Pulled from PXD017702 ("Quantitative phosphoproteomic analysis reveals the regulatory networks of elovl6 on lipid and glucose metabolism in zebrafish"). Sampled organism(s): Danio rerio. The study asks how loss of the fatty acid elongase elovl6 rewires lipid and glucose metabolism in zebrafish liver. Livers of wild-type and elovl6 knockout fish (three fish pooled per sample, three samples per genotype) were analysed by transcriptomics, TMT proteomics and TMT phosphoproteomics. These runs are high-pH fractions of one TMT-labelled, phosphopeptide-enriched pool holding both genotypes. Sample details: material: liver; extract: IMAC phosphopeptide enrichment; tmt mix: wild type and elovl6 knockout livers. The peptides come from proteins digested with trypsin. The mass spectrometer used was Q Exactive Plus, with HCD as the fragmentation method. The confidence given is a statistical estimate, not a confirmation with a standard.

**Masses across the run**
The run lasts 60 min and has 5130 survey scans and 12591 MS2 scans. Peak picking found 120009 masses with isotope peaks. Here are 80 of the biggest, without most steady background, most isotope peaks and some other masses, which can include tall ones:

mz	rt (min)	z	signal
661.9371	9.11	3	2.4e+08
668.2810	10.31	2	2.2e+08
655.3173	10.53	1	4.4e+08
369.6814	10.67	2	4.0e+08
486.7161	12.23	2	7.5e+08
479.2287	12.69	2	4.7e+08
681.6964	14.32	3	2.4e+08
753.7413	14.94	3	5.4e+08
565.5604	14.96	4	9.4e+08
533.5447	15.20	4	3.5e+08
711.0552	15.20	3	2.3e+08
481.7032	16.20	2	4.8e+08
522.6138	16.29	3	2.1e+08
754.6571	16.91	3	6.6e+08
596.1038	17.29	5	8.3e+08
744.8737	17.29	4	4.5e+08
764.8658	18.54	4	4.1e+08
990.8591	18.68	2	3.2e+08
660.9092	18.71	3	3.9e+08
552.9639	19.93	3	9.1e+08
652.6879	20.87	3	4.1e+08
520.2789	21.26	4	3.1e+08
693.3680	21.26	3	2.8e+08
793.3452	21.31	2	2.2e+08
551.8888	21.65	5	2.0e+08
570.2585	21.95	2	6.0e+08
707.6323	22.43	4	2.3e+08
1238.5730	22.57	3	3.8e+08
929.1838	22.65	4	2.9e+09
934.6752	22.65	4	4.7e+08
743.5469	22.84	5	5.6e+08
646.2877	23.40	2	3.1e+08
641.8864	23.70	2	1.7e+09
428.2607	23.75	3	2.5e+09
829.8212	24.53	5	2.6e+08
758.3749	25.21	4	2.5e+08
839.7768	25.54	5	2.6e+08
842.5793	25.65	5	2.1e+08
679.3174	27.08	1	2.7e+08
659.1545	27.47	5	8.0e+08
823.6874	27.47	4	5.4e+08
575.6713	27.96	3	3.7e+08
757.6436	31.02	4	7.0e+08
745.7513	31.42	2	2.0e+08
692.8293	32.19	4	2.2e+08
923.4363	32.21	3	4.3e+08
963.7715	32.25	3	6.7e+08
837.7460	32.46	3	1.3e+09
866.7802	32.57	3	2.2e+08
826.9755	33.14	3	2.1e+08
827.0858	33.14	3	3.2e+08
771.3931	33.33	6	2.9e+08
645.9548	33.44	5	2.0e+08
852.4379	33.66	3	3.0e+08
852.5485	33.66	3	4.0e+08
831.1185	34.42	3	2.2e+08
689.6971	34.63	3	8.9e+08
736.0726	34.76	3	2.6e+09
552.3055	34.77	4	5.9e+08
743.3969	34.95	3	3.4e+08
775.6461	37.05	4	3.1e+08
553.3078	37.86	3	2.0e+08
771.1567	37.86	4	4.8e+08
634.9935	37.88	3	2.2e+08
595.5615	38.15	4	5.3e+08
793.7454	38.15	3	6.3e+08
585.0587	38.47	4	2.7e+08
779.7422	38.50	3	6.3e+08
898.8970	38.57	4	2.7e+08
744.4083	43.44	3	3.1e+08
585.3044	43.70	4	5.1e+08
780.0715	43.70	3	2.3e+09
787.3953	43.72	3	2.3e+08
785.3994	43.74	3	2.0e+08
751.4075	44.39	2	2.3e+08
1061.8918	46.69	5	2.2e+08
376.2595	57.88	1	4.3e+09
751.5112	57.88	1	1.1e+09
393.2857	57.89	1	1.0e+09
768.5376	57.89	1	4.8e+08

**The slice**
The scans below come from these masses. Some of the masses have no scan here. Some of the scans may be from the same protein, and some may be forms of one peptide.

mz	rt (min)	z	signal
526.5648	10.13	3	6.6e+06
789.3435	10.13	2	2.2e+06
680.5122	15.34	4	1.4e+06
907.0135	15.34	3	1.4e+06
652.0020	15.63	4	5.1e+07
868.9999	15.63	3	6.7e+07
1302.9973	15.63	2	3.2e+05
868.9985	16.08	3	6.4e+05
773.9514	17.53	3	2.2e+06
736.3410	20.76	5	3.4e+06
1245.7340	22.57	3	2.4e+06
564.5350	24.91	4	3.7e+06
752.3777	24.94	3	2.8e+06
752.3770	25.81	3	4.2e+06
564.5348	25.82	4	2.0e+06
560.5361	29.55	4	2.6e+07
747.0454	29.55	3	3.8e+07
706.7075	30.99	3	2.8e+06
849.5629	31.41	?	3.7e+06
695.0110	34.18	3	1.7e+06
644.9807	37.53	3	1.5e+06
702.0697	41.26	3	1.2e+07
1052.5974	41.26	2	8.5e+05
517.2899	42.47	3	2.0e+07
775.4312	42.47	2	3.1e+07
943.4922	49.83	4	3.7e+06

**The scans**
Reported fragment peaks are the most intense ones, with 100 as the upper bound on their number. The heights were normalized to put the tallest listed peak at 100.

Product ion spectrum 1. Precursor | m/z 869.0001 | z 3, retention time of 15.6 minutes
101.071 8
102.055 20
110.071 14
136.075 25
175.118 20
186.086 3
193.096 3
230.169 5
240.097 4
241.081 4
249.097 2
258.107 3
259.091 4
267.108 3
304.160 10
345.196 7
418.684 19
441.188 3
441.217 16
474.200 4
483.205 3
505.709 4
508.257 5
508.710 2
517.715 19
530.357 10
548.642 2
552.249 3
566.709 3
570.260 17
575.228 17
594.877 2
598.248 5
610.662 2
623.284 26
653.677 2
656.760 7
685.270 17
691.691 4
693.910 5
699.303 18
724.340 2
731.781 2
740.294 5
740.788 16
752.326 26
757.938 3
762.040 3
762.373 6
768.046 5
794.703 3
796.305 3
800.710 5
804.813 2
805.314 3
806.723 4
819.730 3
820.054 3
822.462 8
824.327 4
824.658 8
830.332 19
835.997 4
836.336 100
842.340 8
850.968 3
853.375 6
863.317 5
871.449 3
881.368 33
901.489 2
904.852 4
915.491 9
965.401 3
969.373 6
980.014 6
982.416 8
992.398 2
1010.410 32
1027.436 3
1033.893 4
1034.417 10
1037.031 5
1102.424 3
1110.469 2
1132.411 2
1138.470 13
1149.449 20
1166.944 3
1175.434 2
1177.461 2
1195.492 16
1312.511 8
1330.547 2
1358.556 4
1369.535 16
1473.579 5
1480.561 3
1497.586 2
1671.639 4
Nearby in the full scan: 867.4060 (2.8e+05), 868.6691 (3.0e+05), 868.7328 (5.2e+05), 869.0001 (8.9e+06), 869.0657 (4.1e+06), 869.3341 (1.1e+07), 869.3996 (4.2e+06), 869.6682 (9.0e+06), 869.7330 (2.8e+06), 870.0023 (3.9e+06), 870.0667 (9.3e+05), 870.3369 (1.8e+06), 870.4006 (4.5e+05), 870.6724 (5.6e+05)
Labelled peaks: y1 (175.118), y2 (304.160), y3 (441.217), y4 (570.260), y5 (699.303), y6²⁺ (418.684), y7 (965.401), y7²⁺ (483.205), y8²⁺ (566.709), b1 (345.196), b2 (508.257), b3 (623.284), b4 (752.326), b5 (881.368), b6 (1010.410), b7 (1138.470), b8 (1195.492), b9 (1358.556), b10 (1473.579), y4-H2O (552.249), y7-H2O²⁺ (474.200), y8-H3PO4 (1034.417), y8-H3PO4²⁺ (517.715), y9-H3PO4 (1149.449), y9-H3PO4²⁺ (575.228), y10-H3PO4 (1312.511), y10-H3PO4²⁺ (656.760), y11-H3PO4 (1369.535), y11-H3PO4²⁺ (685.270), y12-H3PO4 (1497.586), b6-H2O (992.398), b12-H3PO4 (1671.639), b13-H3PO4²⁺ (904.852), b14-H3PO4²⁺ (969.373), b15-H3PO4²⁺ (1033.893), b16-H3PO4²⁺ (1102.424), b17-H3PO4²⁺ (1166.944), a5 (853.375), a6 (982.416), a7 (1110.469), p-H3PO4³⁺ (836.336), p-NH3³⁺ (863.317), internal QG (186.086), internal EQ-H2O (240.097), internal EE-H2O (241.081), internal EH-H2O (249.097), internal EQ (258.107), internal EE (259.091), internal EH (267.108), Imm-Q (101.071), Imm-E (102.055), Imm-H (110.071), Imm-Y (136.075), intact tag (230.169)
Top candidate: [TMT6plex]-DYDEEEQGYDS[Phospho]EHEEHER
How sure: very strong
From: Serine/arginine-rich splicing factor 11 (srsf11, Q803U8)

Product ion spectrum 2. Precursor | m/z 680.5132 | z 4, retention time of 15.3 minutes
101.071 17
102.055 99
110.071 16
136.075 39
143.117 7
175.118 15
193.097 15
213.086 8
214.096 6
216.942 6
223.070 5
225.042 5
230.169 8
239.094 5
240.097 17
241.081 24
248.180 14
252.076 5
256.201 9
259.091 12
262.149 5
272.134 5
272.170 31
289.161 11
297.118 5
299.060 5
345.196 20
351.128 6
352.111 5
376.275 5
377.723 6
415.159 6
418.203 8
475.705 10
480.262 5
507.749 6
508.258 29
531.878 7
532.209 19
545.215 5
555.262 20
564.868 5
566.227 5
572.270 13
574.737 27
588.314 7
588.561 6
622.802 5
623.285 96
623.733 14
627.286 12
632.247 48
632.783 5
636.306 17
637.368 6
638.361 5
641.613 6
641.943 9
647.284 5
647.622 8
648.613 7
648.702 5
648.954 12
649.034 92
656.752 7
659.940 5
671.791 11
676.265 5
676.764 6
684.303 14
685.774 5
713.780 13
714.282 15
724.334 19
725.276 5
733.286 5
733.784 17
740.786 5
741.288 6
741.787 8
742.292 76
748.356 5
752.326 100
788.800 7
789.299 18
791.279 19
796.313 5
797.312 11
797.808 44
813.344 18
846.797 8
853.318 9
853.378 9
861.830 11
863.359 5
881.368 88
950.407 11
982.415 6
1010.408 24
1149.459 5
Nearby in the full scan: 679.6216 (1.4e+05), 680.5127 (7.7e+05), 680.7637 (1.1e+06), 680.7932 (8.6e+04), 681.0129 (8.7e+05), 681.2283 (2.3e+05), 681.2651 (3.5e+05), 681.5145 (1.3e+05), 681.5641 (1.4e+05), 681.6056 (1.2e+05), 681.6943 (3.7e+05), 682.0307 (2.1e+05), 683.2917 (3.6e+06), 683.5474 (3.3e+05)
Against scan 1, this peptide measures about 114.05 Da heavier. The peaks in common include that scan's b1, b2, b3, b4, b5 and b6. Shifted by that mass: scan 1's y1 to 289.161 (y2 here), y2 to 418.203 (y3 here), y3 to 555.262 (y4 here), y4 to 684.303 (y5 here), y5 to 813.344 (y6 here).
Labelled peaks: y2 (289.161), y3 (418.203), y4 (555.262), y5 (684.303), y6 (813.344), y7 (950.407), y7²⁺ (475.705), y12²⁺ (791.279), b1 (345.196), b2 (508.258), b3 (623.285), b4 (752.326), b5 (881.368), b6 (1010.408), y2-NH3 (272.134), y6-NH3 (796.313), y9-H3PO4²⁺ (574.737), y10-H3PO4²⁺ (632.247), y11-H3PO4²⁺ (713.780), y12-H3PO4²⁺ (742.292), y13-NH3²⁺ (846.797), b5-H2O (863.359), a2 (480.262), a4 (724.334), a5 (853.378), a6 (982.415), internal EE-H2O (241.081), internal EE (259.091), Imm-Q (101.071), Imm-E (102.055), Imm-H (110.071), Imm-Y (136.075), intact tag (230.169), y11-H3PO4²⁺ M+1 (714.282)
Top candidate: [TMT6plex]-DYDEEEQGYDS[Phospho]EHEEHERN
How sure: very strong
From: Serine/arginine-rich splicing factor 11 (srsf11, Q803U8)

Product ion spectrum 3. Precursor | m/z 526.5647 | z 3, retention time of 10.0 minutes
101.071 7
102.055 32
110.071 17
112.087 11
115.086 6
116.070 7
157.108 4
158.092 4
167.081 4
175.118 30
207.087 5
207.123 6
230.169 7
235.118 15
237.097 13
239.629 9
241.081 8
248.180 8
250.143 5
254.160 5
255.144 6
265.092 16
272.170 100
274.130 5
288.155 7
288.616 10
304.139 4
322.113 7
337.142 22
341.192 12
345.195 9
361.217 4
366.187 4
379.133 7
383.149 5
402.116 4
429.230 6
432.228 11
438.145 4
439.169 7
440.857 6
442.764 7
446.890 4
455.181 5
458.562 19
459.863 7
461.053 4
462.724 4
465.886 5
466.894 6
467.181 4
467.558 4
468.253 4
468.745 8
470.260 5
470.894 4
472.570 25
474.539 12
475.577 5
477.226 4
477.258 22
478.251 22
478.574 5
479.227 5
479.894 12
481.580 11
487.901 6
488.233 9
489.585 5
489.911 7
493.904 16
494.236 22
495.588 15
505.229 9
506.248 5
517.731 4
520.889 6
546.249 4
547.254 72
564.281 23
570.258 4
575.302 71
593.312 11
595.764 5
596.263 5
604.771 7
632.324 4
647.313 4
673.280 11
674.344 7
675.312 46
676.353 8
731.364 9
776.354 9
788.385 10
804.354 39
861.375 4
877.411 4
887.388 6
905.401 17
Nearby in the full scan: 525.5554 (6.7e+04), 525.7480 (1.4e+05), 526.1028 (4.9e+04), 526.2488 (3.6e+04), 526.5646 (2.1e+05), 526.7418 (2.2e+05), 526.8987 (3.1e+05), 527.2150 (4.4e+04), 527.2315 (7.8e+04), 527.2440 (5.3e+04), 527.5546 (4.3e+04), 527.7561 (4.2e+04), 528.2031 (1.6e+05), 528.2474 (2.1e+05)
Labelled peaks: y1 (175.118), y2 (272.170), y3 (439.169), y4²⁺ (288.616), y5 (673.280), y5²⁺ (337.142), b1 (345.195), b2 (432.228), b3 (547.254), b4 (675.312), b5 (804.354), b6 (905.401), b8²⁺ (570.258), y1-H2O (157.108), y1-NH3 (158.092), y2-H2O (254.160), y2-NH3 (255.144), y3-H3PO4 (341.192), y4-H3PO4 (478.251), y4-H3PO4²⁺ (239.629), y5-H3PO4 (575.302), y5-H3PO4²⁺ (288.155), y6-H3PO4 (676.353), b6-H2O (887.388), b9-H3PO4²⁺ (604.771), a4 (647.313), a5 (776.354), a6 (877.411), p-H3PO4³⁺ (493.904), p-NH3³⁺ (520.889), internal PH-CO (207.123), internal PH (235.118), internal PHS[Phospho] (402.116), Imm-Q (101.071), Imm-E (102.055), Imm-H (110.071), Imm-R-NH3 (112.087), intact tag (230.169), p-H3PO4³⁺ M+1 (494.236)
Top candidate: [TMT6plex]-DSDQETPHS[Phospho]PR
How sure: very strong
From: Estrogen receptor 2b isoform X1 (esr2b, A0AC58H097)

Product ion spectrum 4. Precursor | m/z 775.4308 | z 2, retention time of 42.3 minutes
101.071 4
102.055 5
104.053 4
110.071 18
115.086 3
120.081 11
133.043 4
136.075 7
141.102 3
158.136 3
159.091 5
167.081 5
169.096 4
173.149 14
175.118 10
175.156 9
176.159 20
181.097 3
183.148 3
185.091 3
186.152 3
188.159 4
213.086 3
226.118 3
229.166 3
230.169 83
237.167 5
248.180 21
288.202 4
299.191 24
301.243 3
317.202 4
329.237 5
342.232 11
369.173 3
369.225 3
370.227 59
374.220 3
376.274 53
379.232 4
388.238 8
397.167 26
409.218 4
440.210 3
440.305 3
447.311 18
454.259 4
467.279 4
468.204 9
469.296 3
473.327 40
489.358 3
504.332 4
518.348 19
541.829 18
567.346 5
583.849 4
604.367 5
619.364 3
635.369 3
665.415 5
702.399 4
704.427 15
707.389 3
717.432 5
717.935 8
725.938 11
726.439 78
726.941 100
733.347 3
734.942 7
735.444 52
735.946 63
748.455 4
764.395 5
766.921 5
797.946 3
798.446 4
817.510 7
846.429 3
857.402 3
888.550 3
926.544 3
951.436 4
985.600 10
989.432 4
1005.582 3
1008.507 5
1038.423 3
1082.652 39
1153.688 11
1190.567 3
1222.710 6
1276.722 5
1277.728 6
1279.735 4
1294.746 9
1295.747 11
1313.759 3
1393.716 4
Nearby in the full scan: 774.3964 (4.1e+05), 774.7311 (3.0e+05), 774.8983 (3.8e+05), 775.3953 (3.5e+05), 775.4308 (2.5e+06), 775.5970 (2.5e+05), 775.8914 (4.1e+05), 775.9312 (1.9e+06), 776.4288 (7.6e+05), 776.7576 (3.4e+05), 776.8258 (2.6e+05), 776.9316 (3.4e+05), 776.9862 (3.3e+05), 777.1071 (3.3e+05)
Labelled peaks: y1 (376.274), y2 (447.311), y3 (518.348), y4 (704.427), y5 (817.510), y6 (888.550), y7 (985.600), y8 (1082.652), y8²⁺ (541.829), y9 (1153.688), b1 (397.167), b2 (468.204), b5 (733.347), b6 (846.429), b2-H3PO4 (370.227), b3-H3PO4 (467.279), b5-H3PO4 (635.369), b6-H3PO4 (748.455), a1 (369.173), a2 (440.210), p-H3PO4²⁺ (726.439), p-NH3²⁺ (766.921), internal PPAL (379.232), Imm-W (159.091), intact tag (230.169), p-H3PO4²⁺ M+1 (726.941)
Top candidate: [TMT6plex]-S[Phospho]APPALWAAK[TMT6plex]
How sure: very strong
From: BCL2 associated agonist of cell death b isoform X1 (badb, A0AC58G053)

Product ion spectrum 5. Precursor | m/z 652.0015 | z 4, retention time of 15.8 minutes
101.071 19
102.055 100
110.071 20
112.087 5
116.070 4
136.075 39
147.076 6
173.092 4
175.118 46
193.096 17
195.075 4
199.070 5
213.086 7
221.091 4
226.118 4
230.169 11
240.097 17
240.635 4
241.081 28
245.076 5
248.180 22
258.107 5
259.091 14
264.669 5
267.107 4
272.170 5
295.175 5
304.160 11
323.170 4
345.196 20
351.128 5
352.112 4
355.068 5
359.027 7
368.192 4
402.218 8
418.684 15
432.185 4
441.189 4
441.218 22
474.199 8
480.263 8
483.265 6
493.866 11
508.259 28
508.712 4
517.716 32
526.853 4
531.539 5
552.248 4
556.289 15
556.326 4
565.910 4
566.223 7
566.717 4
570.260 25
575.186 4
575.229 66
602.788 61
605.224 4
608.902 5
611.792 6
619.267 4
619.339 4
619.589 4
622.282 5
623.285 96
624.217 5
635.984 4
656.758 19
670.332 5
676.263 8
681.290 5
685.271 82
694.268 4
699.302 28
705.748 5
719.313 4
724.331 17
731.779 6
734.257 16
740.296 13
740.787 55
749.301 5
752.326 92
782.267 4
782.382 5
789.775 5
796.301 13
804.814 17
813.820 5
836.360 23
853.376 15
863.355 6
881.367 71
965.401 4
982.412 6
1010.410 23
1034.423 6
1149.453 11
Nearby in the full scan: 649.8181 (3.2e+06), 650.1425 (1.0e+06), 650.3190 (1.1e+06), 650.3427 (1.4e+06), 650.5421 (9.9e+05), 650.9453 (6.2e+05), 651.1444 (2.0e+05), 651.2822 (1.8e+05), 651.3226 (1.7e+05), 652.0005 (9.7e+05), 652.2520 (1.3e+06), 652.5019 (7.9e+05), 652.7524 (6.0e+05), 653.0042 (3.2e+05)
Same neutral mass as scan 1, in a different charge state and at about the same time. The peaks in common include that scan's b6, y1, y2, y3, y4, y5, y6²⁺ and y7.
Labelled peaks: y1 (175.118), y2 (304.160), y3 (441.218), y4 (570.260), y5 (699.302), y6 (836.360), y6²⁺ (418.684), y7 (965.401), y9²⁺ (624.217), y10²⁺ (705.748), y11²⁺ (734.257), b1 (345.196), b2 (508.259), b3 (623.285), b4 (752.326), b5 (881.367), b6 (1010.410), y4-H2O (552.248), y5-H2O (681.290), y7-H2O²⁺ (474.199), y8-H3PO4 (1034.423), y8-H3PO4²⁺ (517.716), y9-H3PO4 (1149.453), y9-H3PO4²⁺ (575.229), y10-H3PO4²⁺ (656.758), y11-H3PO4²⁺ (685.271), y12-H3PO4²⁺ (749.301), y12-NH3²⁺ (789.775), y13-H3PO4²⁺ (813.820), b5-H2O (863.355), a2 (480.263), a4 (724.331), a5 (853.376), a6 (982.412), internal GY-CO (193.096), internal GY (221.091), internal EQ-H2O (240.097), internal EE-H2O (241.081), internal DE (245.076), internal EQ (258.107), internal EE (259.091), internal EH (267.107), Imm-Q (101.071), Imm-E (102.055), Imm-H (110.071), Imm-R-NH3 (112.087), Imm-Y (136.075), intact tag (230.169)
Top candidate: [TMT6plex]-DYDEEEQGYDS[Phospho]EHEEHER
How sure: very strong
From: Serine/arginine-rich splicing factor 11 (srsf11, Q803U8)

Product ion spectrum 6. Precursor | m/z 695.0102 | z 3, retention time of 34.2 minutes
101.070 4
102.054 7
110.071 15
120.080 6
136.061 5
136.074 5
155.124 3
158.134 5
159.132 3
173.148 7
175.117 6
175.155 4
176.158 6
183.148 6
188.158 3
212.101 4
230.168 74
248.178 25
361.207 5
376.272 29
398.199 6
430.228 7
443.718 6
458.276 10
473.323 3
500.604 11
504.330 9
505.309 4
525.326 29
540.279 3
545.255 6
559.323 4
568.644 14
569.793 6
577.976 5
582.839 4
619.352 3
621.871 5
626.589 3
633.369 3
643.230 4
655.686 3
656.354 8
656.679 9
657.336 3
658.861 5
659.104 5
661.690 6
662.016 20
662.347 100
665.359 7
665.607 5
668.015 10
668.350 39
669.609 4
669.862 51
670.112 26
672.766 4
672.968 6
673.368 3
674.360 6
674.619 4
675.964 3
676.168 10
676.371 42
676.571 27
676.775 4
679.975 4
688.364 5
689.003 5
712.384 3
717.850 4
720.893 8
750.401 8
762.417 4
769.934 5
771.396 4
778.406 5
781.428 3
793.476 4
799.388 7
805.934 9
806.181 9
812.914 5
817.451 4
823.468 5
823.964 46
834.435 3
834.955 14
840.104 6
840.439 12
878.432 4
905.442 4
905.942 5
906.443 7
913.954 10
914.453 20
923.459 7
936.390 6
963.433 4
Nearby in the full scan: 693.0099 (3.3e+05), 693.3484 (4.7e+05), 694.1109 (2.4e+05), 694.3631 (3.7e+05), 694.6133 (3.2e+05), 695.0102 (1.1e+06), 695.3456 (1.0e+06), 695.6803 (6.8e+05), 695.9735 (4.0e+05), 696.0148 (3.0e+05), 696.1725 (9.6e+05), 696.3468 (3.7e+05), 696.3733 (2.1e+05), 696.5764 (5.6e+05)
Labelled peaks: y1 (376.272), y5²⁺ (525.326), y6²⁺ (582.839), y8²⁺ (720.893), y9²⁺ (778.406), b1 (361.207), b3 (643.230), y8-NH3²⁺ (712.384), y10-H3PO4²⁺ (812.914), b2-H3PO4 (430.228), b3-H3PO4 (545.255), b6-H3PO4 (936.390), p-H3PO4³⁺ (662.347), p-H2O³⁺ (689.003), Imm-Q (101.070), Imm-E (102.054), Imm-F (120.080), intact tag (230.168)
Top candidate: [TMT6plex]-MS[Phospho]DEFDK[TMT6plex]GQMK[TMT6plex]
How sure: very strong
From: BCL2 associated agonist of cell death b isoform X1 (badb, A0AC58G053)

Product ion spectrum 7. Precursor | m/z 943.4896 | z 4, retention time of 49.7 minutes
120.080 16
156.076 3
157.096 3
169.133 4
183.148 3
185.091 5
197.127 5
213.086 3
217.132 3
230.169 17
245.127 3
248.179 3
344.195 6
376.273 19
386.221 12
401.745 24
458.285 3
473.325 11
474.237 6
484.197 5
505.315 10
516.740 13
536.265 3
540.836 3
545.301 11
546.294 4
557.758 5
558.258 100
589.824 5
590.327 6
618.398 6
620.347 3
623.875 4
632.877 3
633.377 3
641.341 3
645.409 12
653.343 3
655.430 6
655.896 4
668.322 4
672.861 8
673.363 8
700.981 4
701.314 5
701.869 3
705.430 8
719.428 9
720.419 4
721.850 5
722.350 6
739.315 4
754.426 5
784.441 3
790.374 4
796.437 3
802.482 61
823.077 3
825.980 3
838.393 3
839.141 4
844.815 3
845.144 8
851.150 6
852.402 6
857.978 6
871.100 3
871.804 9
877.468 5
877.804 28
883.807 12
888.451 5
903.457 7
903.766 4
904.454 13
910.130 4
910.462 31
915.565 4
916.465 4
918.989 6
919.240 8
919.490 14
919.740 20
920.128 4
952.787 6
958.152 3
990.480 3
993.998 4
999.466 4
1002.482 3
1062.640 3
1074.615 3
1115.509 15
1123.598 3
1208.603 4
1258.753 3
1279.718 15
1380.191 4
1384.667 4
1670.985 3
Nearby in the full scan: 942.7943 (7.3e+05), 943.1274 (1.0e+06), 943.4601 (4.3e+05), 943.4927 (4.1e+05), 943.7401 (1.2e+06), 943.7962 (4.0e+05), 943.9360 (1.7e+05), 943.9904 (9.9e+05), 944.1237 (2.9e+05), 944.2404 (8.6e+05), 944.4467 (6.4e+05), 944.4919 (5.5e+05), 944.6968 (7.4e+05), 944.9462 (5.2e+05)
Labelled peaks: y1 (376.273), y2 (505.315), y3 (618.398), y4 (705.430), y5 (802.482), y5²⁺ (401.745), y6 (915.565), y6²⁺ (458.285), y7 (1062.640), y9 (1258.753), y13 (1670.985), y21²⁺ (1279.718), b2 (474.237), b7²⁺ (516.740), b16³⁺ (700.981), b20³⁺ (838.393), b22³⁺ (903.766), b23³⁺ (952.787), b24³⁺ (990.480), b8-H3PO4 (1115.509), b8-H3PO4²⁺ (558.258), p-H3PO4⁴⁺ (918.989), internal PS-CO (157.096), internal PV-CO (169.133), internal PS (185.091), internal PV (197.127), internal PVF (344.195), Imm-F (120.080), intact tag (230.169), b16³⁺ M+1 (701.314), p-H3PO4⁴⁺ M+1 (919.240), p-H3PO4⁴⁺ M+2 (919.490), p-H3PO4⁴⁺ M+3 (919.740)
Top candidate: [TMT6plex]-EDTGREDT[Phospho]PPPVPERN[Deamidated]GEIIPVFIPSLEK[TMT6plex]
How sure: moderate
Alternative assignments: [TMT6plex]-EDTGREDT[Phospho]PPPVPERNGEIIPVFIPSLEK[TMT6plex] picked at isotope +1 (very weak)
From: Na(+)/H(+) exchange regulatory cofactor NHE-RF (nherf1b, A0A8M2BLP8)

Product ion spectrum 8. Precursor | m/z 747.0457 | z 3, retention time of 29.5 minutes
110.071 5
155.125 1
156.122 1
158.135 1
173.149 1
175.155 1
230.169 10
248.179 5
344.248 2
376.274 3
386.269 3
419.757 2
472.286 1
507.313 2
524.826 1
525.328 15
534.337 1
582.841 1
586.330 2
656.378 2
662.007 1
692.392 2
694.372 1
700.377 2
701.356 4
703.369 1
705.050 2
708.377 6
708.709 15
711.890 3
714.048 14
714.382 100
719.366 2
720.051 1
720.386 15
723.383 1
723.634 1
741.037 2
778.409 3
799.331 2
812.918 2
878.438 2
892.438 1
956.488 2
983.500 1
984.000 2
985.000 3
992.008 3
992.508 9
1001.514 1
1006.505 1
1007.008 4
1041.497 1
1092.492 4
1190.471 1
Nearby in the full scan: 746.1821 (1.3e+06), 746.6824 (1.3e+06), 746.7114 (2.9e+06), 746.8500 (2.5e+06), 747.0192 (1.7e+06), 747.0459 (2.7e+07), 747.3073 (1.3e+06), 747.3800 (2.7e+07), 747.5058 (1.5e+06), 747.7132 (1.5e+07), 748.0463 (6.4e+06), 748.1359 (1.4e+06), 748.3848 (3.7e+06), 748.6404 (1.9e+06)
Against scan 6, this peptide measures about 156.11 Da heavier. The peaks in common include scan 6's y1, y5²⁺, y6²⁺ and y9²⁺. Shifted by that mass: scan 6's b3 to 799.331 (b4 here).
Labelled peaks: y1 (376.274), y2 (507.313), y4 (692.392), y5²⁺ (525.328), y6²⁺ (582.841), y7²⁺ (656.378), y9²⁺ (778.409), b1 (386.269), b4 (799.331), b7 (1190.471), y8-H2O²⁺ (711.890), y10-H3PO4²⁺ (812.918), y11-H3PO4²⁺ (878.438), b3-H3PO4 (586.330), b4-H3PO4 (701.356), b7-H3PO4 (1092.492), p-H3PO4³⁺ (714.382), p-H2O³⁺ (741.037), intact tag (230.169)
Top candidate: [TMT6plex]-RMS[Phospho]DEFDK[TMT6plex]GQMK[TMT6plex]
How sure: very strong
From: BCL2 associated agonist of cell death b isoform X1 (badb, A0AC58G053)

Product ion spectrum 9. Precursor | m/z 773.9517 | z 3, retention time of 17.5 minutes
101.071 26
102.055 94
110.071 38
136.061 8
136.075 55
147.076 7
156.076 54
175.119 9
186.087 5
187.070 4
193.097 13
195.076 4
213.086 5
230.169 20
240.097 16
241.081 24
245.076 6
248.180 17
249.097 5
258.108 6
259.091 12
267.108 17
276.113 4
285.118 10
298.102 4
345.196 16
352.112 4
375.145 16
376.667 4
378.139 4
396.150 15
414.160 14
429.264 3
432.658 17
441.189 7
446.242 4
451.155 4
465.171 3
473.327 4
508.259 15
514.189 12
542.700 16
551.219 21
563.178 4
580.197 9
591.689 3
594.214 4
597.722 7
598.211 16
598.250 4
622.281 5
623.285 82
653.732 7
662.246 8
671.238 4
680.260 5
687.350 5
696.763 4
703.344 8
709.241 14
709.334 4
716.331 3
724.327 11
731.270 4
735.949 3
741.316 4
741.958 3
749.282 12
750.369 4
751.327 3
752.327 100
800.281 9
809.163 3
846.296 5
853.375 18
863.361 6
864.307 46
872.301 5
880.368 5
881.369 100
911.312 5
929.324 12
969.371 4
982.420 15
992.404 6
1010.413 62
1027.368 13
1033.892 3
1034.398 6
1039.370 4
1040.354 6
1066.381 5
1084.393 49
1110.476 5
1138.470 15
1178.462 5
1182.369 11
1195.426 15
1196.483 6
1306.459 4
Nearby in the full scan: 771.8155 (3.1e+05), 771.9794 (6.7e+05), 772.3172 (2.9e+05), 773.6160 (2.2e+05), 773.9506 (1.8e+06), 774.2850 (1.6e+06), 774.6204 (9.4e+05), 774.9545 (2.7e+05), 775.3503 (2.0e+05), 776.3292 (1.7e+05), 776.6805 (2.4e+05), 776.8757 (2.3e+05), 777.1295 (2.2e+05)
Relative to scan 5, this peptide measures about 285.14 Da lighter. The peaks in common include scan 5's b1, b2, b3, b4, b5 and b6. Shifted by that mass, divided by the ion's charge: that scan's y3 to 156.076 (y1 here), y4 to 285.118 (y2 here), y5 to 414.160 (y3 here), y6 to 551.219 (y4 here), y6²⁺ to 276.113 (y4²⁺ here).
Labelled peaks: y1 (156.076), y2 (285.118), y3 (414.160), y4 (551.219), y4²⁺ (276.113), y5 (680.260), y8²⁺ (563.178), y9 (1182.369), y9²⁺ (591.689), b1 (345.196), b2 (508.259), b3 (623.285), b4 (752.327), b5 (881.369), b6 (1010.413), b7 (1138.470), y2-H2O (267.108), y3-H2O (396.150), y5-H2O (662.246), y6-H3PO4 (749.282), y6-H3PO4²⁺ (375.145), y7-H3PO4 (864.307), y7-H3PO4²⁺ (432.658), y8-H3PO4 (1027.368), y8-H3PO4²⁺ (514.189), y9-H3PO4 (1084.393), y9-H3PO4²⁺ (542.700), b5-H2O (863.361), b6-H2O (992.404), b8-NH3 (1178.462), b14-H3PO4²⁺ (969.371), b15-H3PO4²⁺ (1033.892), a5 (853.375), a6 (982.420), a7 (1110.476), internal QG (186.087), internal EQ-H2O (240.097), internal EE-H2O (241.081), internal DE (245.076), internal EQ (258.108), internal EE (259.091), Imm-Q (101.071), Imm-E (102.055), Imm-H (110.071), Imm-Y (136.075), intact tag (230.169), b15-H3PO4²⁺ M+1 (1034.398)
Top candidate: [TMT6plex]-DYDEEEQGYDS[Phospho]EHEEH
How sure: very strong
From: Serine/arginine-rich splicing factor 11 (srsf11, Q803U8)

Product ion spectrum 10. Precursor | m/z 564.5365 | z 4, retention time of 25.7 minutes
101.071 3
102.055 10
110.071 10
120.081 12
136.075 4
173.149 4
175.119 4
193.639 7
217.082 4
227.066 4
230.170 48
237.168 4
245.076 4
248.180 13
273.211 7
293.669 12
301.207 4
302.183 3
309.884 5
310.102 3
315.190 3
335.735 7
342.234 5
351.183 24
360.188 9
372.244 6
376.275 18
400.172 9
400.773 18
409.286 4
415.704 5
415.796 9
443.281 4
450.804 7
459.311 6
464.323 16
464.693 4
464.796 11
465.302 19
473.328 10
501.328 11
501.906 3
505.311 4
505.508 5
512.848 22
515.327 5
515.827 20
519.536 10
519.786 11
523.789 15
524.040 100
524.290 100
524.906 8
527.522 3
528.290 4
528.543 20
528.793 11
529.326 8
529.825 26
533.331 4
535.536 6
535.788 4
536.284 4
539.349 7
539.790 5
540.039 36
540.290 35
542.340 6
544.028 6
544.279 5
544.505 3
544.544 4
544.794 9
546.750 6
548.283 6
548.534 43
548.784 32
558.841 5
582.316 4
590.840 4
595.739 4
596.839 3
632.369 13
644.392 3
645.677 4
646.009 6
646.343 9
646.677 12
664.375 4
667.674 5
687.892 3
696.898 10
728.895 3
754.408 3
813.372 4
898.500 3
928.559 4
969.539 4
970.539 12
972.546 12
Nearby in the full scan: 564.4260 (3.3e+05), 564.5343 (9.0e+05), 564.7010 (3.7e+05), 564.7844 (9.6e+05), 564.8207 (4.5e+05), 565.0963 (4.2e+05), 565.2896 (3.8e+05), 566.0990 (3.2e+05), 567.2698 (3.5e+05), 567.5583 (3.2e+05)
Relative to scan 8, the neutral mass is about 16.00 Da heavier. Shared peaks include that scan's y1. Moved by the same mass, divided by the ion's charge: that scan's y5²⁺ to 533.331, y6²⁺ to 590.840, y7²⁺ to 664.375.
Labelled peaks: y1 (376.275), y5²⁺ (533.331), y6²⁺ (590.840), y7²⁺ (664.375), y8²⁺ (728.895), b1²⁺ (193.639), b4²⁺ (400.172), b5²⁺ (464.693), b7²⁺ (595.739), y2-CH4SO (459.311), y4-CH4SO (644.392), y5-CH4SO²⁺ (501.328), y6-CH4SO²⁺ (558.841), y8-CH4SO²⁺ (696.898), b3-H3PO4²⁺ (293.669), b4-H3PO4²⁺ (351.183), b5-H3PO4²⁺ (415.704), b7-H3PO4²⁺ (546.750), p-H3PO4⁴⁺ (540.039), p-CH4SO⁴⁺ (548.534), Imm-Q (101.071), Imm-E (102.055), Imm-F (120.081), intact tag (230.170), p-H3PO4⁴⁺ M+1 (540.290), p-CH4SO⁴⁺ M+1 (548.784)
Top candidate: [TMT6plex]-RMS[Phospho]DEFDK[TMT6plex]GQM[Oxidation]K[TMT6plex]
How sure: strong
From: BCL2 associated agonist of cell death b isoform X1 (badb, A0AC58G053)

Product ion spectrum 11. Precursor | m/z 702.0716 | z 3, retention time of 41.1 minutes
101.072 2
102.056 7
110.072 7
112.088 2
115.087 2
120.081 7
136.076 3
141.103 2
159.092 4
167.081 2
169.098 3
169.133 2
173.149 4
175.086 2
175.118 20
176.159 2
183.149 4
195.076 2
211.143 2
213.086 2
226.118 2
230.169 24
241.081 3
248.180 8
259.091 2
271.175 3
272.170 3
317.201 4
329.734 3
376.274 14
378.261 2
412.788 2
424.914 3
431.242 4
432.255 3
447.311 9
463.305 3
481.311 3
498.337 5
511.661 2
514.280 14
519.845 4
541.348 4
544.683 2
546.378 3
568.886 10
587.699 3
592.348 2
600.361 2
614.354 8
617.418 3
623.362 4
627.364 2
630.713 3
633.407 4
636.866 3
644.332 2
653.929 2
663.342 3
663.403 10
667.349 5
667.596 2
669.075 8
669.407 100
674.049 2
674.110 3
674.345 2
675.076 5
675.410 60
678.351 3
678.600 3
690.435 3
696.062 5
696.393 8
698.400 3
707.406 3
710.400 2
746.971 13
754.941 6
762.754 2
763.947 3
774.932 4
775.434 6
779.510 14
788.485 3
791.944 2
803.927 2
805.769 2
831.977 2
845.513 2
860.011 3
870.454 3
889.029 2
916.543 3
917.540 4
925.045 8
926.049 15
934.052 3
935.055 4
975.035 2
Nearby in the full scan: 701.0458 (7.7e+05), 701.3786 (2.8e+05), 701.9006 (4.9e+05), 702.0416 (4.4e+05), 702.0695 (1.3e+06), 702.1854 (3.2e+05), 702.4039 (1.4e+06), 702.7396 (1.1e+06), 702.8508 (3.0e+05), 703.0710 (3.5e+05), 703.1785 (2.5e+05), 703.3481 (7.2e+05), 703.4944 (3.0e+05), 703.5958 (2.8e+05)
Labelled peaks: y1 (175.118), y4 (498.337), y7 (779.510), y8²⁺ (568.886), y9²⁺ (633.407), y10²⁺ (690.435), y11²⁺ (746.971), b1 (317.201), b2 (431.242), b7²⁺ (663.342), b10²⁺ (803.927), y2-NH3 (271.175), y4-NH3 (481.311), y12-H3PO4²⁺ (788.485), y13-H3PO4²⁺ (845.513), b3-H3PO4 (514.280), b4-H3PO4 (627.364), b6-H3PO4 (870.454), b7-H3PO4²⁺ (614.354), b9-H3PO4²⁺ (698.400), b10-H3PO4²⁺ (754.941), b12-H3PO4²⁺ (860.011), b13-H3PO4²⁺ (916.543), p-H3PO4³⁺ (669.407), p-H2O³⁺ (696.062), p-NH3³⁺ (696.393), internal PA-CO (141.103), internal PA (169.098), internal LP-CO (183.149), internal LP (211.143), Imm-E (102.056), Imm-R-NH3 (112.088), intact tag (230.169)
Top candidate: [TMT6plex]-SNT[Phospho]LNEK[TMT6plex]PALPIIR
How sure: very strong
From: Synergin gamma isoform X1 (synrg, A0AC58HC52)

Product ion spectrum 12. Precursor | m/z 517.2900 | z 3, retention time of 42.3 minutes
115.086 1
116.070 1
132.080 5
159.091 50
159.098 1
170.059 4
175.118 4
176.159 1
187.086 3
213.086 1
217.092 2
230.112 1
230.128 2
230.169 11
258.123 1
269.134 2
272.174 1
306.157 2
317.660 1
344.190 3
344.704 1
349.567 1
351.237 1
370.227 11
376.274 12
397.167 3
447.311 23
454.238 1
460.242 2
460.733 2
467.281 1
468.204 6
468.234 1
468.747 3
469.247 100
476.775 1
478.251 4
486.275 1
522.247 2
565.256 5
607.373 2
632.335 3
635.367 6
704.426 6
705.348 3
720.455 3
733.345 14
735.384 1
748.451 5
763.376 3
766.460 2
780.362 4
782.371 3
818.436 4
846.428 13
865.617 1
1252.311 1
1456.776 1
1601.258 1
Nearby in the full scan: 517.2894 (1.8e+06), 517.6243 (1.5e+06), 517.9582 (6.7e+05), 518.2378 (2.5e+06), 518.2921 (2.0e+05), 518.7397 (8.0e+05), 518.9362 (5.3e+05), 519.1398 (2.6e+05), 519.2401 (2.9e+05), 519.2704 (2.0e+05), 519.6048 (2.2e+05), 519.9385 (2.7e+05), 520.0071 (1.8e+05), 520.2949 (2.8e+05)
The same neutral mass as scan 4, at another charge and at about the same time. Shared peaks include scan 4's b1, b2, b5, b6, y1, y2 and y4.
Labelled peaks: y1 (376.274), y2 (447.311), y4 (704.426), b1 (397.167), b2 (468.204), b3 (565.256), b5 (733.345), b6 (846.428), b2-H3PO4 (370.227), b3-H3PO4 (467.281), b5-H3PO4 (635.367), b6-H3PO4 (748.451), a5 (705.348), a6 (818.436), internal WA-CO (230.128), internal WA (258.123), Imm-W (159.091), intact tag (230.169)
Top candidate: [TMT6plex]-S[Phospho]APPALWAAK[TMT6plex]
How sure: very strong
From: BCL2 associated agonist of cell death b isoform X1 (badb, A0AC58G053)

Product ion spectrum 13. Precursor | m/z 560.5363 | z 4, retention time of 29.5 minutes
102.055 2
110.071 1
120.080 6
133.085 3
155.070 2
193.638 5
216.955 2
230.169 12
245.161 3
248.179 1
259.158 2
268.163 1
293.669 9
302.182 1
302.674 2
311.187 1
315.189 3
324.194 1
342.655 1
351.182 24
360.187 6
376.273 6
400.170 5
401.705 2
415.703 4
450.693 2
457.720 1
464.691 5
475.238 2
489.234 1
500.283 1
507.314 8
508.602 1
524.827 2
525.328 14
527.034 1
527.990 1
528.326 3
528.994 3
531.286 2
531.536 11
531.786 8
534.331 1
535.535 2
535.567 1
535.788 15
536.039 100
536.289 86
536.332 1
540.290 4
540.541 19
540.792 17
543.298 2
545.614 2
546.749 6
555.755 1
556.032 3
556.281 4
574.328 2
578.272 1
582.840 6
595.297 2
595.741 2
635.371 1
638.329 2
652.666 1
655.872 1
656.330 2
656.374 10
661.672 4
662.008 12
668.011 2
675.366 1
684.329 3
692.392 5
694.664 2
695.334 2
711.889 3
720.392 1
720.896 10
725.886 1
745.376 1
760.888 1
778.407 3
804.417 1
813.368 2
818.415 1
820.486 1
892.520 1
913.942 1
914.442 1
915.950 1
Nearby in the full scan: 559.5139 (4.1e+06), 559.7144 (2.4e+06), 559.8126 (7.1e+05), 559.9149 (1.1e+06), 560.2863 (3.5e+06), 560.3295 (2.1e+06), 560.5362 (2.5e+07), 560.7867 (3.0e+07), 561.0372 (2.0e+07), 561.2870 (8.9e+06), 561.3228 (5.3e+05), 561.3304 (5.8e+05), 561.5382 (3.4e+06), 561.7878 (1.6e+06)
Same neutral mass as scan 8, in a different charge state and at about the same time. The peaks in common include scan 8's y1, y2, y4, y5²⁺, y6²⁺, y7²⁺ and y9²⁺.
Labelled peaks: y1 (376.273), y2 (507.314), y3 (635.371), y4 (692.392), y5²⁺ (525.328), y6²⁺ (582.840), y7²⁺ (656.374), y8²⁺ (720.896), y9²⁺ (778.407), b1²⁺ (193.638), b2²⁺ (259.158), b3²⁺ (342.655), b4²⁺ (400.170), b5²⁺ (464.691), b7²⁺ (595.741), b10³⁺ (578.272), y4-NH3 (675.366), y6-NH3²⁺ (574.328), y8-H2O²⁺ (711.889), b2-NH3 (500.283), b3-H3PO4²⁺ (293.669), b4-H3PO4²⁺ (351.182), b5-H3PO4²⁺ (415.703), b6-H3PO4²⁺ (489.234), b7-H3PO4²⁺ (546.749), p-H3PO4⁴⁺ (536.039), p-H2O⁴⁺ (556.032), p-NH3⁴⁺ (556.281), Imm-E (102.055), Imm-F (120.080), intact tag (230.169), p-H3PO4⁴⁺ M+1 (536.289)
Top candidate: [TMT6plex]-RMS[Phospho]DEFDK[TMT6plex]GQMK[TMT6plex]
How sure: very strong
From: BCL2 associated agonist of cell death b isoform X1 (badb, A0AC58G053)

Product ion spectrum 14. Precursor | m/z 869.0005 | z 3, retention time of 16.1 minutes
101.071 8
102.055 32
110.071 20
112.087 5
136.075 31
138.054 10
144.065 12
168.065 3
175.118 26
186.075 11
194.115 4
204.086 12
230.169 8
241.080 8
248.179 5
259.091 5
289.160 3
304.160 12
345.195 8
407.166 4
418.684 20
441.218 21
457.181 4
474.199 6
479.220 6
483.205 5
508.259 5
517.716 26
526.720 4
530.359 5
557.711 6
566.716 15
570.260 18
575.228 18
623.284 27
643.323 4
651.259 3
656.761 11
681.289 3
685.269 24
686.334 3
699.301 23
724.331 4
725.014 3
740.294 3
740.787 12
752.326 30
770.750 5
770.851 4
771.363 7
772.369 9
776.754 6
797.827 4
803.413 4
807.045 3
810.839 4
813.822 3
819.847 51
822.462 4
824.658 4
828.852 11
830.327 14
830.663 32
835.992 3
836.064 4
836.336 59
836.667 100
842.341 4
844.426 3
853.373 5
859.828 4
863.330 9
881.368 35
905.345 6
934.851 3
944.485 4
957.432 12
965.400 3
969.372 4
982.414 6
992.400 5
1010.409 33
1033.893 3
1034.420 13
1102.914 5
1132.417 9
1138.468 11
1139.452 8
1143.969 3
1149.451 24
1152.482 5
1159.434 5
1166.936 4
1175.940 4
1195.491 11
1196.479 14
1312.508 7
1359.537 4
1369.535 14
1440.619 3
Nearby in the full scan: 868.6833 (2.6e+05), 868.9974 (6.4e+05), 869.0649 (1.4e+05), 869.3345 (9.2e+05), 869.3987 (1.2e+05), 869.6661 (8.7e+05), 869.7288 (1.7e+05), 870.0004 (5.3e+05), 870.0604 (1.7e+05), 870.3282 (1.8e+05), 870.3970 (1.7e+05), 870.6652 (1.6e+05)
Same precursor as scan 1. The peaks in common include scan 1's y1, y2, y3, y4, y5, y6²⁺, y7 and y7²⁺.
Labelled peaks: y1 (175.118), y2 (304.160), y3 (441.218), y4 (570.260), y5 (699.301), y6²⁺ (418.684), y7 (965.400), y7²⁺ (483.205), b1 (345.195), b2 (508.259), b3 (623.284), b4 (752.326), b5 (881.368), b6 (1010.409), b7 (1138.468), b8 (1195.491), y5-H2O (681.289), y7-H2O²⁺ (474.199), y8-H3PO4 (1034.420), y8-H3PO4²⁺ (517.716), y9-H3PO4 (1149.451), y9-H3PO4²⁺ (575.228), y10-H3PO4 (1312.508), y10-H3PO4²⁺ (656.761), y11-H3PO4 (1369.535), y11-H3PO4²⁺ (685.269), y13-H3PO4²⁺ (813.822), b6-H2O (992.400), b14-H3PO4²⁺ (969.372), b15-H3PO4²⁺ (1033.893), b17-H3PO4²⁺ (1166.936), a4 (724.331), a5 (853.373), a6 (982.414), p-H3PO4³⁺ (836.336), internal EE-H2O (241.080), internal EE (259.091), Imm-Q (101.071), Imm-E (102.055), Imm-H (110.071), Imm-R-NH3 (112.087), Imm-Y (136.075), intact tag (230.169), p-H3PO4³⁺ M+1 (836.667)
Top candidate: [TMT6plex]-DYDEEEQGYDS[Phospho]EHEEHER
How sure: very strong
From: Serine/arginine-rich splicing factor 11 (srsf11, Q803U8)

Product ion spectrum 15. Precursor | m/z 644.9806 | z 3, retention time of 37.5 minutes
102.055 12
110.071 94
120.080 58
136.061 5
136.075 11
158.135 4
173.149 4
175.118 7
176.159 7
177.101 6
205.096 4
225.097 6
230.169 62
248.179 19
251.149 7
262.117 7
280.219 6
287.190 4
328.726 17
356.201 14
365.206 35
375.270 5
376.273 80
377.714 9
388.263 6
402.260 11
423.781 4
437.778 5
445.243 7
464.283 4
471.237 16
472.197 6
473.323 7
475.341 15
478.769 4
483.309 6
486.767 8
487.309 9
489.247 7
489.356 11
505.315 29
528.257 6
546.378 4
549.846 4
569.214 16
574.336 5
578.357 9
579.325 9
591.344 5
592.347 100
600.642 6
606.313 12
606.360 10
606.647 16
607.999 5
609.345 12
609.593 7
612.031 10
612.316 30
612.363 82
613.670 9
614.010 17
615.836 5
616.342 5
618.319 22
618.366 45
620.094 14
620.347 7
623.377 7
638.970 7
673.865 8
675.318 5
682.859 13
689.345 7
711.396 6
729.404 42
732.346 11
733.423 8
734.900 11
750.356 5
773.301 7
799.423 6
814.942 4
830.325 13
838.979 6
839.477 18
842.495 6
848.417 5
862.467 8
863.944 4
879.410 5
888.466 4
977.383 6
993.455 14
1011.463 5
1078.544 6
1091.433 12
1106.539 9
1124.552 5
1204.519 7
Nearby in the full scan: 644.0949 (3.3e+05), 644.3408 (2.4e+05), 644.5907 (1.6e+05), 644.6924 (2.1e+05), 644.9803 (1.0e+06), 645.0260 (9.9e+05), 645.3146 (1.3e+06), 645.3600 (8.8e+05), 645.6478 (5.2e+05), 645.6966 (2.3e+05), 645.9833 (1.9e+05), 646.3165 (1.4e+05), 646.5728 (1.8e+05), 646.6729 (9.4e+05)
Labelled peaks: y1 (376.273), y2 (505.315), y3 (592.347), y4 (729.404), y4²⁺ (365.206), y5 (842.495), y6²⁺ (478.769), y10²⁺ (682.859), b1 (287.190), b3 (569.214), b5 (773.301), b6 (830.325), b7 (977.383), b8 (1091.433), b9 (1204.519), y2-H2O (487.309), y3-H2O (574.336), y4-H2O (711.396), y4-H2O²⁺ (356.201), b3-H3PO4 (471.237), b4-H3PO4 (528.257), b6-H3PO4 (732.346), b7-H3PO4 (879.410), b8-H3PO4 (993.455), b9-H3PO4 (1106.539), p-H3PO4³⁺ (612.316), p-H2O³⁺ (638.970), internal GF-CO (177.101), internal GF (205.096), internal HS (225.097), internal LH (251.149), internal FN (262.117), Imm-E (102.055), Imm-H (110.071), Imm-F (120.080), intact tag (230.169)
Top candidate: [TMT6plex]-GS[Phospho]N[Deamidated]GFGFNLHSEK[TMT6plex]
How sure: strong
From: Na(+)/H(+) exchange regulatory cofactor NHE-RF (nherf1b, A0A8M2BLP8)

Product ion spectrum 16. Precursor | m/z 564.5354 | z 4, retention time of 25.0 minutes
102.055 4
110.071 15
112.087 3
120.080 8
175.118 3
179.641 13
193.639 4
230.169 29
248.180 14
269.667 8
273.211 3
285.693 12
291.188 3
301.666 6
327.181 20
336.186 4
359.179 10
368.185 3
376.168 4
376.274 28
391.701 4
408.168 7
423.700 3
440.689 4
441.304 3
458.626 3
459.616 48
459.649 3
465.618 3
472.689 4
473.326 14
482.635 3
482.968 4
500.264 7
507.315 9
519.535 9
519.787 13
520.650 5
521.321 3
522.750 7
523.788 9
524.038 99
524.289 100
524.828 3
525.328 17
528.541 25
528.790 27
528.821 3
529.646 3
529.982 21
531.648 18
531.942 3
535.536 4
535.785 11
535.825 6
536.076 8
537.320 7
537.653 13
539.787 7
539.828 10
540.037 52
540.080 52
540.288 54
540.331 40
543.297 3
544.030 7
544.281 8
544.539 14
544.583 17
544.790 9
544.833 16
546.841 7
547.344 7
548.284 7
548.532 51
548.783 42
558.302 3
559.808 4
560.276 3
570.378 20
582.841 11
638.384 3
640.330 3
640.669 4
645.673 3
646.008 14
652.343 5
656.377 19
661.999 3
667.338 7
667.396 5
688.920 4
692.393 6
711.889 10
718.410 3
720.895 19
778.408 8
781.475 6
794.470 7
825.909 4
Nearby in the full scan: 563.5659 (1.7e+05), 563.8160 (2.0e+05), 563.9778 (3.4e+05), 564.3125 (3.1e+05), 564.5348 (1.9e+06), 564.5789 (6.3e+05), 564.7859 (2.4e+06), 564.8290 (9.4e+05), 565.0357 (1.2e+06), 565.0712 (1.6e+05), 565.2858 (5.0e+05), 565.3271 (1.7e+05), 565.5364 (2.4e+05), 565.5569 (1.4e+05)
Against scan 13, the neutral mass is about 16.00 Da heavier. Recurring here: that scan's y1, y2, y4, y5²⁺, y6²⁺, y7²⁺, y8²⁺ and y9²⁺. Shifted by that mass, divided by the ion's charge: scan 13's b4²⁺ to 408.168, b5²⁺ to 472.689.
Labelled peaks: y1 (376.274), y2 (507.315), y4 (692.393), y5²⁺ (525.328), y6²⁺ (582.841), y7²⁺ (656.377), y8²⁺ (720.895), y9²⁺ (778.408), b1²⁺ (193.639), b4²⁺ (408.168), b5²⁺ (472.689), y8-H2O²⁺ (711.889), b3-H3PO4²⁺ (301.666), b4-H3PO4²⁺ (359.179), b5-H3PO4²⁺ (423.700), b10-H3PO4²⁺ (825.909), p-H3PO4⁴⁺ (540.037), p-CH4SO⁴⁺ (548.532), p-NH3⁴⁺ (560.276), Imm-E (102.055), Imm-R-NH3 (112.087), Imm-F (120.080), intact tag (230.169), p-H3PO4⁴⁺ M+1 (540.288), p-CH4SO⁴⁺ M+1 (548.783)
Top candidate: [TMT6plex]-RM[Oxidation]S[Phospho]DEFDK[TMT6plex]GQMK[TMT6plex]
How sure: very strong
From: BCL2 associated agonist of cell death b isoform X1 (badb, A0AC58G053)

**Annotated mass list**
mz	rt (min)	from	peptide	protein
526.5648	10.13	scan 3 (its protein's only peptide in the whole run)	[TMT6plex]-DSDQETPHS[Phospho]PR	esr2b (rests on one peptide)
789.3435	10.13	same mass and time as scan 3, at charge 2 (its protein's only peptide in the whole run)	[TMT6plex]-DSDQETPHS[Phospho]PR	esr2b (rests on one peptide)
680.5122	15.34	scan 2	[TMT6plex]-DYDEEEQGYDS[Phospho]EHEEHERN	srsf11
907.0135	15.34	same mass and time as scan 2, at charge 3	[TMT6plex]-DYDEEEQGYDS[Phospho]EHEEHERN	srsf11
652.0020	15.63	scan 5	[TMT6plex]-DYDEEEQGYDS[Phospho]EHEEHER	srsf11
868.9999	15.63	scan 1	[TMT6plex]-DYDEEEQGYDS[Phospho]EHEEHER	srsf11
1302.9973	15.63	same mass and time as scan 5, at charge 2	[TMT6plex]-DYDEEEQGYDS[Phospho]EHEEHER	srsf11
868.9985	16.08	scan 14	[TMT6plex]-DYDEEEQGYDS[Phospho]EHEEHER	srsf11
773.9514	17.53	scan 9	[TMT6plex]-DYDEEEQGYDS[Phospho]EHEEH	srsf11
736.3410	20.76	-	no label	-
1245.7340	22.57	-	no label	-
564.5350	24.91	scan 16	[TMT6plex]-RM[Oxidation]S[Phospho]DEFDK[TMT6plex]GQMK[TMT6plex]	badb
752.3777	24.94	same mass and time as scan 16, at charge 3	[TMT6plex]-RM[Oxidation]S[Phospho]DEFDK[TMT6plex]GQMK[TMT6plex]	badb
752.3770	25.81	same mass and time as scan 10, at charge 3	[TMT6plex]-RMS[Phospho]DEFDK[TMT6plex]GQM[Oxidation]K[TMT6plex]	badb
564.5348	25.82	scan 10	[TMT6plex]-RMS[Phospho]DEFDK[TMT6plex]GQM[Oxidation]K[TMT6plex]	badb
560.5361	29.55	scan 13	[TMT6plex]-RMS[Phospho]DEFDK[TMT6plex]GQMK[TMT6plex]	badb
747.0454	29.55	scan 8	[TMT6plex]-RMS[Phospho]DEFDK[TMT6plex]GQMK[TMT6plex]	badb
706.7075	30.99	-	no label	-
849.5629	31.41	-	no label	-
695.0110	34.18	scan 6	[TMT6plex]-MS[Phospho]DEFDK[TMT6plex]GQMK[TMT6plex]	badb
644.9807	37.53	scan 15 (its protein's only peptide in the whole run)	[TMT6plex]-GS[Phospho]N[Deamidated]GFGFNLHSEK[TMT6plex]	nherf1b (rests on one peptide)
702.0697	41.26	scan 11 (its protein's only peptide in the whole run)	[TMT6plex]-SNT[Phospho]LNEK[TMT6plex]PALPIIR	synrg (rests on one peptide)
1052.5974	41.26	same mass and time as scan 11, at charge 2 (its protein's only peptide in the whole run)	[TMT6plex]-SNT[Phospho]LNEK[TMT6plex]PALPIIR	synrg (rests on one peptide)
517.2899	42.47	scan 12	[TMT6plex]-S[Phospho]APPALWAAK[TMT6plex]	badb
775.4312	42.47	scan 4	[TMT6plex]-S[Phospho]APPALWAAK[TMT6plex]	badb
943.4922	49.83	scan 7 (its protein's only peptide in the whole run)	[TMT6plex]-EDTGREDT[Phospho]PPPVPERN[Deamidated]GEIIPVFIPSLEK[TMT6plex] (uncertain)	nherf1b (rests on one peptide)

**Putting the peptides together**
- Scans 1, 2, 5, 9 and 14: 3 peptides of Serine/arginine-rich splicing factor 11 (srsf11, Q803U8). These scans cover residues 402-420 of its 461 residues.
- Scans 4, 6, 8, 10, 12, 13 and 16: 3 peptides of BCL2 associated agonist of cell death b isoform X1 (badb, A0AC58G053). These scans cover residues 84-93 and 101-112 of its 147 residues.
- Scans 7 and 15: 2 peptides of Na(+)/H(+) exchange regulatory cofactor NHE-RF (nherf1b, A0A8M2BLP8). These scans cover residues 125-153 and 178-190 of its 373 residues.